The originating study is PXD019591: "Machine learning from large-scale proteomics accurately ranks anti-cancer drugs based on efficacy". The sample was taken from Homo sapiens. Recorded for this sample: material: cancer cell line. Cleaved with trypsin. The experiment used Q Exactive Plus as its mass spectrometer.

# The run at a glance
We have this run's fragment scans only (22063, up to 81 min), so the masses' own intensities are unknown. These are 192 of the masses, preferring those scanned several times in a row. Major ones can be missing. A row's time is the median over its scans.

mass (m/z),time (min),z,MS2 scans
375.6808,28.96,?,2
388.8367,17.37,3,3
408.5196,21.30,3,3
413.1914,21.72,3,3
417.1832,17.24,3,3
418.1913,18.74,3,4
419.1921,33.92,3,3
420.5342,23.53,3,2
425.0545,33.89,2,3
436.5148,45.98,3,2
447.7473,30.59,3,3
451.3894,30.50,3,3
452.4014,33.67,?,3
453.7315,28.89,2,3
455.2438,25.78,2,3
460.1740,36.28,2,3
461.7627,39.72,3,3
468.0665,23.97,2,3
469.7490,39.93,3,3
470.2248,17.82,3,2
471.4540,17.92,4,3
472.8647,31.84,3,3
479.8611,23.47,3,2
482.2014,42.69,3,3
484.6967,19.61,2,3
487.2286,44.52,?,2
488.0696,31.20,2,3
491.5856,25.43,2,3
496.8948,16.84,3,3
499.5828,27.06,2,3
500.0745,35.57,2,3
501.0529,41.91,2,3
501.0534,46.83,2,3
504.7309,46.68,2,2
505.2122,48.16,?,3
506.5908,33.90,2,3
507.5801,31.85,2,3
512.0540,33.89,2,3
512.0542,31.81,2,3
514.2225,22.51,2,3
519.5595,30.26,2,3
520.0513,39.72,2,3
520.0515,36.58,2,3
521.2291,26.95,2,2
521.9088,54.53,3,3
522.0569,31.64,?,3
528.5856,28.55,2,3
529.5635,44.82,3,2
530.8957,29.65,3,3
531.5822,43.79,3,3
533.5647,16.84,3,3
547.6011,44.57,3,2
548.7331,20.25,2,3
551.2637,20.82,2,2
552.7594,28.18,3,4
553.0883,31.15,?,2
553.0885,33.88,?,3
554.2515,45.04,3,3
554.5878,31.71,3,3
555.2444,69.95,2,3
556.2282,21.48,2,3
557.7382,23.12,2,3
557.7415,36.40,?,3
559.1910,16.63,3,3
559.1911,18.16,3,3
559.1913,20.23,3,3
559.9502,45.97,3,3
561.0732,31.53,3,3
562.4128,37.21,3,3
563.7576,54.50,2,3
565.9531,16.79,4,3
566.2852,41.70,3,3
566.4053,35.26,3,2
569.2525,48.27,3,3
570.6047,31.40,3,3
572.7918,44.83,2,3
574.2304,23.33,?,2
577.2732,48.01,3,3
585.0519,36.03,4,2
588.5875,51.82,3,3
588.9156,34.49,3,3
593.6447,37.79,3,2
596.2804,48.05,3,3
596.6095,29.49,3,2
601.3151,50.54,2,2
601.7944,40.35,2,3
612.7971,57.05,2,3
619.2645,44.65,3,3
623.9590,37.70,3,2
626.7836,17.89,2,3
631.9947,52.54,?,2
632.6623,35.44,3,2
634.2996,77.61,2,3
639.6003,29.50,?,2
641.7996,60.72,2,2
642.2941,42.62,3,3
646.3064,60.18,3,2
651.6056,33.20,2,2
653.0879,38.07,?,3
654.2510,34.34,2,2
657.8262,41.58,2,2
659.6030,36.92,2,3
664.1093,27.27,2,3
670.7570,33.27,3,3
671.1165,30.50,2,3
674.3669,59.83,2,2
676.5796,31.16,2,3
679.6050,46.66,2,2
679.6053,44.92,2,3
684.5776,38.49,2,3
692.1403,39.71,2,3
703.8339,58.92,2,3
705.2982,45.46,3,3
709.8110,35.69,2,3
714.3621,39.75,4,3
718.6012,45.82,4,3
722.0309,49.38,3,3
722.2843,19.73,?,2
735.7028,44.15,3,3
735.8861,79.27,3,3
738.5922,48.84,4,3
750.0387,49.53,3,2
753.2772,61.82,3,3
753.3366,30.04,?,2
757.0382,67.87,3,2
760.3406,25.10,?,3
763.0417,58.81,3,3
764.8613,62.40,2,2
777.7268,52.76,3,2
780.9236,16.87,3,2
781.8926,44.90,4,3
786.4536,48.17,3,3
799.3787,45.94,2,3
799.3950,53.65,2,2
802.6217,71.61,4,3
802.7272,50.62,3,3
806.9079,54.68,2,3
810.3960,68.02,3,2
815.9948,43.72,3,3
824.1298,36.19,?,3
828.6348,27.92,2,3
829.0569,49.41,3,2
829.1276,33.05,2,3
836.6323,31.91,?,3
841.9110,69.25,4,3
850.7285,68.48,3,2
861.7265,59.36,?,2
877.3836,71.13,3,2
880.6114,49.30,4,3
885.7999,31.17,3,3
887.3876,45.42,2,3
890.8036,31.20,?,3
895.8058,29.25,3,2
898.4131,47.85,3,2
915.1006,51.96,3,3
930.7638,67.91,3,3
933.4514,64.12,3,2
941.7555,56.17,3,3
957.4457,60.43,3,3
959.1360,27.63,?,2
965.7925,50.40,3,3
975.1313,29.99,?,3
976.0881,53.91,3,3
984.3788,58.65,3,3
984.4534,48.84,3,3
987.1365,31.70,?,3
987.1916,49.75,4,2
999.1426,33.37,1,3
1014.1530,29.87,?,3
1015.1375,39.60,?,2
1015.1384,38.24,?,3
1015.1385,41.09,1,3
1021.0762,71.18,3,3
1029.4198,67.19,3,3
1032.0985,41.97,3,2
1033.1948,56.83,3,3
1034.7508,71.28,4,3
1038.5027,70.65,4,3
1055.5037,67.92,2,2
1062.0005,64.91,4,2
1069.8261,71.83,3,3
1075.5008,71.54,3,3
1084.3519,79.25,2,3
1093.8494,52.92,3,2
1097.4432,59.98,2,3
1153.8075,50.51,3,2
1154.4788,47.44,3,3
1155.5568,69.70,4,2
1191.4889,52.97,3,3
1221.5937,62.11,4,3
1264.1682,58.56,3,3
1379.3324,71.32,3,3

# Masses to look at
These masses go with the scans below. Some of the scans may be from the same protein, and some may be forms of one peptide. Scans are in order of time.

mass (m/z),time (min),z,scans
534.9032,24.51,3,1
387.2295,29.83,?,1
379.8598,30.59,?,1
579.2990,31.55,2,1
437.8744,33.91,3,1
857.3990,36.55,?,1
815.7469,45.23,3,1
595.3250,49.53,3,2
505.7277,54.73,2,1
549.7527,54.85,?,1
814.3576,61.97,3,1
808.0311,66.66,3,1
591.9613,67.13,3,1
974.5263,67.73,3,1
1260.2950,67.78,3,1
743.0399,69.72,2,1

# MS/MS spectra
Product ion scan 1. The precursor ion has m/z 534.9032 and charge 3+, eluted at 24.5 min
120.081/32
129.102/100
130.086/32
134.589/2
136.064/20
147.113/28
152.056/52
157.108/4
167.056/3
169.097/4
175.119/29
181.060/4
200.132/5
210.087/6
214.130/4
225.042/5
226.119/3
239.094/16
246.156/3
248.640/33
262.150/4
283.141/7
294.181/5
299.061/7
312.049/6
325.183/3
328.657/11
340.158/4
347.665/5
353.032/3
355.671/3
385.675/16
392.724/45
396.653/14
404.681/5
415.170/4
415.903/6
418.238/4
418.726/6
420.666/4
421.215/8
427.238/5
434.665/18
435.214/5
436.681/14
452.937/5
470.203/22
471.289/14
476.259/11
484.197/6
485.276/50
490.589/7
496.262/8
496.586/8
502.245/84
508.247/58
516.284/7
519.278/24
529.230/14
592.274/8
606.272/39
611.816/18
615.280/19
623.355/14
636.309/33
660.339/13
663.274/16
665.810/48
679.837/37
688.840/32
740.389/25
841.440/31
Plausible peptides:
#1 RRNS(ph)C(cam)NVGGGGGGFK: 0.99
Annotation: {"y1": 147.11, "y2": 294.18, "y8": 636.31, "b2 2+": 157.11, "b3 2+": 214.13, "b6 2+": 434.67, "b7 2+": 484.20, "y1-H2O": 129.10, "y1-NH3": 130.09, "b4-H3PO4 2+": 248.64, "b5-H3PO4 2+": 328.66, "b6-H3PO4 2+": 385.68, "b7-H3PO4 2+": 435.21, "b13-H3PO4 2+": 606.27, "precursor-H3PO4 3+": 502.25, "precursor-NH3 3+": 529.23, "imm. F": 120.08}

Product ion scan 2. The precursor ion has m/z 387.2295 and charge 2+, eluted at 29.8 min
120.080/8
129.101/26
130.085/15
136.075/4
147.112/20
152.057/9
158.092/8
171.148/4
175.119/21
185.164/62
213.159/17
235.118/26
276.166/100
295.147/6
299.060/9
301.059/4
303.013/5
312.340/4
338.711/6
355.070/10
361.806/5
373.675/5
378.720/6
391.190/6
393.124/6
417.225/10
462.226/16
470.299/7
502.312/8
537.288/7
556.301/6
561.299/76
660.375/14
Plausible peptides:
#1 LVVADTR: 0.95
Annotation: {"y1": 175.12, "y2": 276.17, "y3": 391.19, "y4": 462.23, "y5": 561.30, "y6": 660.38, "b2": 213.16, "y1-NH3": 158.09, "a2": 185.16, "precursor-NH3 2+": 378.72}

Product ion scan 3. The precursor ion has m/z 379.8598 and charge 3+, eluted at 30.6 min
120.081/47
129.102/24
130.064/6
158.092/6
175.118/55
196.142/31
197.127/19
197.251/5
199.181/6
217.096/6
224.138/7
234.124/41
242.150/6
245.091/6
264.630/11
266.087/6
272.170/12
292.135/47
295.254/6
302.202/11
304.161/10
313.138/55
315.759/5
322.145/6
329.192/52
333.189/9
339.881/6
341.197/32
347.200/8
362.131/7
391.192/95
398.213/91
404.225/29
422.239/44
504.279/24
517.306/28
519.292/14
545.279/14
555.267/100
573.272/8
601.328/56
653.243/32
Plausible peptides:
#1 QLS(ph)KPLSER: 0.99
Annotation: {"y1": 175.12, "y2": 304.16, "y3": 391.19, "y4": 504.28, "y5": 601.33, "b2": 242.15, "y1-NH3": 158.09, "b2-H2O": 224.14, "precursor-H3PO4 3+": 347.20}

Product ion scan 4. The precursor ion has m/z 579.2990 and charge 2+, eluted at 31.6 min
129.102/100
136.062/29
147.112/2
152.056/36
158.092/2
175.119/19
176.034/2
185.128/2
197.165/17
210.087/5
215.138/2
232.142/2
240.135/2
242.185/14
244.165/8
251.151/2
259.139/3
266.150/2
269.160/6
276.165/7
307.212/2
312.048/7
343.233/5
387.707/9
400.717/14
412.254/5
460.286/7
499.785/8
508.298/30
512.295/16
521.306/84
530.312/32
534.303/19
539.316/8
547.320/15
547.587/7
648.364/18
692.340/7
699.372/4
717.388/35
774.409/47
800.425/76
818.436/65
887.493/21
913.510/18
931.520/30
Plausible peptides:
#1 KLTS(ph)TSAITR: 0.99
Annotation: {"y1": 175.12, "y2": 276.17, "y4": 460.29, "y5": 547.32, "y6": 648.36, "b2": 242.19, "b3": 343.23, "y1-NH3": 158.09, "y2-NH3": 259.14, "y7-H3PO4": 717.39, "y8-H3PO4": 818.44, "y9-H3PO4": 931.52, "b4-H3PO4": 412.25, "precursor-H3PO4 2+": 530.31}

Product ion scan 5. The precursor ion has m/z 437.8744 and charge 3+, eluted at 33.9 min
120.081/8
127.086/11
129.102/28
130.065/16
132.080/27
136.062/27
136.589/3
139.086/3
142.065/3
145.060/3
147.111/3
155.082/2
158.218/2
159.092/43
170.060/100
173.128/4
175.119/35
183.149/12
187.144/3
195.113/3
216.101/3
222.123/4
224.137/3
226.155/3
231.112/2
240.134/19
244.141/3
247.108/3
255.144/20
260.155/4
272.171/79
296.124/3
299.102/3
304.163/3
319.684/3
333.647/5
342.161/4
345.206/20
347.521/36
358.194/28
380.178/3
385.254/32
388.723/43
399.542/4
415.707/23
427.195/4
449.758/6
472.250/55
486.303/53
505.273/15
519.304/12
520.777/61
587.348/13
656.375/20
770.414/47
Plausible peptides:
#1 WEKNS(ph)TTLPR: 0.98
Annotation: {"y1": 175.12, "y2": 272.17, "y2 2+": 136.59, "y3": 385.25, "y4": 486.30, "y5": 587.35, "y2-NH3": 255.14, "y6-H3PO4": 656.38, "y7-H3PO4": 770.41, "y8-H3PO4 2+": 449.76, "b3-NH3": 427.20, "imm. W": 159.09}

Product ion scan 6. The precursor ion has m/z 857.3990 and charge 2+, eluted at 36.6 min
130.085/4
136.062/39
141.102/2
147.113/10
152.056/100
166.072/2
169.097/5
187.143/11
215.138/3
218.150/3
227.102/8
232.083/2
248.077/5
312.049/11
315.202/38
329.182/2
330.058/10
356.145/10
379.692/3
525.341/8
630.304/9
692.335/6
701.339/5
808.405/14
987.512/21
Plausible peptides:
#1 TLNAETPKS(ph)S(ph)PLPAK: 0.65
#2 TLNAET(ph)PKSS(ph)PLPAK: 0.30
Too few site-determining ions to place the modification firmly.
Annotation for the first candidate: {"y1": 147.11, "y2": 218.15, "y3": 315.20, "y5": 525.34, "y6": 692.34, "b2": 215.14, "b3": 329.18, "b6": 630.30, "y1-NH3": 130.09, "y13-H3PO4 2+": 701.34, "a2": 187.14, "precursor-H3PO4 2+": 808.41}

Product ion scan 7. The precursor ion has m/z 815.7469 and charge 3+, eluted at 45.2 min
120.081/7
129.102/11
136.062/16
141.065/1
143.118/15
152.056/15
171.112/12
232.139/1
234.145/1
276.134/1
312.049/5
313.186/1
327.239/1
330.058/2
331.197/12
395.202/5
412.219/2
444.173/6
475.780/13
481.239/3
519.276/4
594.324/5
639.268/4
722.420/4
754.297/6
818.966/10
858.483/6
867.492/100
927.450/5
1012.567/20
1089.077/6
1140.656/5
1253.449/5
Plausible peptides:
#1 GIAS(ph)TSDPPTANIKPTPVVSTPSK: 0.50
#2 GIAST(ph)SDPPTANIKPTPVVSTPSK: 0.20
#3 GIASTS(ph)DPPTANIKPTPVVSTPSK: 0.15
Too few site-determining ions to place the modification firmly.
Annotation for the first candidate: {"y2": 234.15, "y3": 331.20, "y5": 519.28, "y10": 1012.57, "y11": 1140.66, "y16 2+": 818.97, "y17 2+": 867.49, "b2": 171.11, "y1-H2O": 129.10, "y3-H2O": 313.19, "y17-H2O 2+": 858.48, "y22-H3PO4 2+": 1089.08, "b5-H3PO4": 412.22, "a2": 143.12, "internal PPTAN": 481.24, "internal PPTANI": 594.32}

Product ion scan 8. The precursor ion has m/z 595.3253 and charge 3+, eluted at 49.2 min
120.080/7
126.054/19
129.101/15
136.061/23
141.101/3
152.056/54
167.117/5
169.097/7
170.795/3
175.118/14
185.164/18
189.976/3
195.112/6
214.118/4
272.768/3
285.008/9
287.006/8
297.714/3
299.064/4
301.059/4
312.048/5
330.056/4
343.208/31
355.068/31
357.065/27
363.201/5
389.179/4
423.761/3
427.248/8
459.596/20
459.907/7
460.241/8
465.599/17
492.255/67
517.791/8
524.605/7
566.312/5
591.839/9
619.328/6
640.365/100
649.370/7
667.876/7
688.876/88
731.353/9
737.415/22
Plausible peptides: no peptide assigned

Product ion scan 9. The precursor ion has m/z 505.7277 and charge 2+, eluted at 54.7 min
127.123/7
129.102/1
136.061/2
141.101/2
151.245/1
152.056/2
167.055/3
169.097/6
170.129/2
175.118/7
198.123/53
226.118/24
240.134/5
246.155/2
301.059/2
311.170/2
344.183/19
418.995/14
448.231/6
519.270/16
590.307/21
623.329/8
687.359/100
Plausible peptides: no peptide assigned

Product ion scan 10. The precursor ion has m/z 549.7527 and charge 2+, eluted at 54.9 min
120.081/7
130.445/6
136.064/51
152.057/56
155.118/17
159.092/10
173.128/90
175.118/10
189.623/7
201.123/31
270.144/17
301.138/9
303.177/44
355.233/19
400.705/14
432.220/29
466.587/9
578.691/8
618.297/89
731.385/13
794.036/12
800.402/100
Plausible peptides:
#1 SLS(ph)LWEQR: 0.99
Annotation: {"y1": 175.12, "y2": 303.18, "y3": 432.22, "y4": 618.30, "y5": 731.39, "b2": 201.12, "y4-NH3 2+": 301.14, "y6-H3PO4": 800.40, "y6-H3PO4 2+": 400.71, "b3-H3PO4": 270.14, "a2": 173.13, "imm. W": 159.09}

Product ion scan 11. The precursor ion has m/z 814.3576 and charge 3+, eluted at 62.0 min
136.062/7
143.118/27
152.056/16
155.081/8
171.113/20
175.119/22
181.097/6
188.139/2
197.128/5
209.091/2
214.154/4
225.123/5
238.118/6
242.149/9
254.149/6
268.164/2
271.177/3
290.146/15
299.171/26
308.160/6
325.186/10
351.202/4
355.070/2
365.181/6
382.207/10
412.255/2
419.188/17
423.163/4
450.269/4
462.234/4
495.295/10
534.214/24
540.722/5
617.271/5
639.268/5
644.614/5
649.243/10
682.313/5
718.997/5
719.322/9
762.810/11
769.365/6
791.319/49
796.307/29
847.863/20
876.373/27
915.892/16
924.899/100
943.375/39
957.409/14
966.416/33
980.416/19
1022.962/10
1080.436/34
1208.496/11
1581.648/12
Plausible peptides:
#1 GLQLT(ph)PGIGGMQQHFFDDEDR: 0.99
Annotation: {"y1": 175.12, "y2": 290.15, "y3": 419.19, "y4": 534.21, "y5": 649.24, "y6": 796.31, "y7": 943.38, "y8": 1080.44, "y8 2+": 540.72, "y9": 1208.50, "y12 2+": 762.81, "y13": 1581.65, "y13 2+": 791.32, "y14 2+": 847.86, "y15 2+": 876.37, "y16 2+": 924.90, "b2": 171.11, "b3": 299.17, "b4": 412.26, "y16-H2O 2+": 915.89, "y17-H3PO4 2+": 966.42, "y18-H3PO4 2+": 1022.96, "b5-H3PO4": 495.30, "a2": 143.12, "a3": 271.18, "internal PG": 155.08, "internal LQ-CO": 214.15, "internal LQ": 242.15, "internal PGI": 268.16, "internal PGIG": 325.19, "internal PGIGG": 382.21, "internal QLT(ph)": 423.16}

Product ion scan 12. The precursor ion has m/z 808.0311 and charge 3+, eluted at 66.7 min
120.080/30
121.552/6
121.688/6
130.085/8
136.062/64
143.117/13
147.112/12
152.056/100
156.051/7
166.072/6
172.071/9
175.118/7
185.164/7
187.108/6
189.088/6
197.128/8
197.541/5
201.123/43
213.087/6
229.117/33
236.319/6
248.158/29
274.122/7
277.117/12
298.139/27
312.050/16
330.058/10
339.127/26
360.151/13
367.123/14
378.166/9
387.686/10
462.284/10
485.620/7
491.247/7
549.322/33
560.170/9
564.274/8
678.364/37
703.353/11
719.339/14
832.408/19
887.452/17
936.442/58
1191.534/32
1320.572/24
Plausible peptides:
#1 VESVFETLVEDS(ph)AEEESTLTK: 0.50
#2 VES(ph)VFETLVEDSAEEESTLTK: 0.30
#3 VESVFET(ph)LVEDSAEEESTLTK: 0.10
Too few site-determining ions to place the modification firmly.
Annotation for the first candidate: {"y1": 147.11, "y2": 248.16, "y4": 462.28, "y5": 549.32, "y6": 678.36, "y8": 936.44, "b2": 229.12, "y1-NH3": 130.09, "y11-H3PO4": 1191.53, "y12-H3PO4": 1320.57, "b3-H2O": 298.14, "b8-H2O": 887.45, "a2": 201.12, "internal SV": 187.11, "internal FE": 277.12, "internal FET-H2O": 360.15, "internal FET": 378.17, "internal FETL": 491.25, "imm. F": 120.08}

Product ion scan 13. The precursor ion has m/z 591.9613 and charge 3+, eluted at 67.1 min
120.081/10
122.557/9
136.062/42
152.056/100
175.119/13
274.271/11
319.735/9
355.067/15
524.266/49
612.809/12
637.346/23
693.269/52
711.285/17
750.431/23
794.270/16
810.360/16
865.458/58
Plausible peptides:
#1 RGSS(ph)GSVVVDLLYWR: 0.40
#2 RGS(ph)SGSVVVDLLYWR: 0.40
#3 RGSSGS(ph)VVVDLLYWR: 0.20
Too few site-determining ions to place the modification firmly.
Annotation for the first candidate: {"y1": 175.12, "y3": 524.27, "y4": 637.35, "y5": 750.43, "y6": 865.46, "b7": 711.29, "b8": 810.36, "b7-H2O": 693.27}

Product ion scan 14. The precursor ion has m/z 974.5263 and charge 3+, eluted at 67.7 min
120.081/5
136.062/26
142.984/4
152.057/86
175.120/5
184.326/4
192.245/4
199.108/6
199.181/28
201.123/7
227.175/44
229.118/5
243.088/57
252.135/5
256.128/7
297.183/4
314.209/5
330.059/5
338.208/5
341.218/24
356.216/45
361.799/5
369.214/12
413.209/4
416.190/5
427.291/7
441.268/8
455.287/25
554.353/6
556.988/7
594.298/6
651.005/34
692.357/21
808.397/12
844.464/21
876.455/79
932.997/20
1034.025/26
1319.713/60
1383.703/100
Plausible peptides:
#1 LLEVVTSISDIPTGIPVHLELASM(ox)TNR: 0.90
Annotation: {"y1": 175.12, "y7": 808.40, "y10 2+": 594.30, "y12": 1383.70, "y12 2+": 692.36, "y16 2+": 876.46, "y17 2+": 933.00, "y19 2+": 1034.03, "b2": 227.18, "b3": 356.22, "b4": 455.29, "b5": 554.35, "b3-H2O": 338.21, "a2": 199.18, "a4": 427.29, "internal PT": 199.11, "internal VT": 201.12, "internal EV": 229.12, "internal PTG": 256.13, "internal IPTG": 369.21, "internal LEVV": 441.27}

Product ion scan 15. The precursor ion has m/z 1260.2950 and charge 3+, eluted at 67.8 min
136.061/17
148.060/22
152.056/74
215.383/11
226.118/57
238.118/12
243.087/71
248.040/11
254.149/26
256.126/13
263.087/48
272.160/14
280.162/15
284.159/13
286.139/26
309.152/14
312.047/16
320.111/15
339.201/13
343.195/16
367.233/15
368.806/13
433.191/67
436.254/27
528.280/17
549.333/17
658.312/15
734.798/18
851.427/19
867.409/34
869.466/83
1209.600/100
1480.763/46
Plausible peptides:
#1 LSAAPC(cam)IRPSSS(ph)PPTVAPASASLPQPILSNQGILGDE: 0.55
#2 LSAAPC(cam)IRPSS(ph)SPPTVAPASASLPQPILSNQGILGDE: 0.15
#3 LSAAPC(cam)IRPS(ph)SSPPTVAPASASLPQPILSNQGILGDE: 0.10
Too few site-determining ions to place the modification firmly.
Annotation for the first candidate: {"y1": 148.06, "y2": 263.09, "y3": 320.11, "y4": 433.19, "y14": 1480.76, "b3": 272.16, "b4": 343.20, "b8": 869.47, "b3-H2O": 254.15, "b12-H3PO4": 1209.60, "internal PQ": 226.12, "internal LGD": 286.14, "internal LPQ": 339.20, "internal LPQP": 436.25}

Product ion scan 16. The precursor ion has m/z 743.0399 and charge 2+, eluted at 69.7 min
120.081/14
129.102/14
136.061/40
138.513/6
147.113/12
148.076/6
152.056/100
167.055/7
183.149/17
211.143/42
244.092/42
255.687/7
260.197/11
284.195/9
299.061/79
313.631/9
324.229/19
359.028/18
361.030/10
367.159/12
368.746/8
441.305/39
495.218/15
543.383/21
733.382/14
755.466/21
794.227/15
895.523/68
Plausible peptides: unknown

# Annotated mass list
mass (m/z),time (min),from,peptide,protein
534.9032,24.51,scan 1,RRNS(ph)C(cam)NVGGGGGGFK,MEPCE
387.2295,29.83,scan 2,LVVADTR,UBA1
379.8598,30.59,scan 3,QLS(ph)KPLSER,PACS1
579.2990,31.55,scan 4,KLTS(ph)TSAITR,PACS1
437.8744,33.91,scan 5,WEKNS(ph)TTLPR,VASP
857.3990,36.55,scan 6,TLNAETPKS(ph)S(ph)PLPAK (site uncertain),MEPCE
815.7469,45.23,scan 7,GIAS(ph)TSDPPTANIKPTPVVSTPSK (site uncertain),TPR
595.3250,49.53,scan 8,unassigned,-
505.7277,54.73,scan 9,unassigned,-
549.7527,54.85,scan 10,SLS(ph)LWEQR,RIN1
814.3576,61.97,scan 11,GLQLT(ph)PGIGGMQQHFFDDEDR,TPR
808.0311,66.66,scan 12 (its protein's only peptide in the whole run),VESVFETLVEDS(ph)AEEESTLTK (site uncertain),HYOU1 (rests on one peptide)
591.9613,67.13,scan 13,RGSS(ph)GSVVVDLLYWR (site uncertain),a variant or close relative of RTN4
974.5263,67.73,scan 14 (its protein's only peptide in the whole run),LLEVVTSISDIPTGIPVHLELASM(ox)TNR,ADPGK (rests on one peptide)
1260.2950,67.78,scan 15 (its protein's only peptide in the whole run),LSAAPC(cam)IRPSSS(ph)PPTVAPASASLPQPILSNQGILGDE (site uncertain),NISCH (rests on one peptide)
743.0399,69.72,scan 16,unassigned,-

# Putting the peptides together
- Scans 1 and 6: 2 peptides of 7SK snRNA methylphosphate capping enzyme (MEPCE, Q7L2J0). These scans cover residues 149-163 and 208-222 of its 689 residues.
- Scans 3 and 4: 2 peptides of Phosphofurin acidic cluster sorting protein 1 (PACS1, Q6VY07). These scans cover residues 317-326 and 517-525 of its 963 residues.
- Scans 7 and 11: 2 peptides of Nucleoprotein TPR (TPR, P12270). These scans cover residues 1657-1680 and 2112-2132 of its 2363 residues.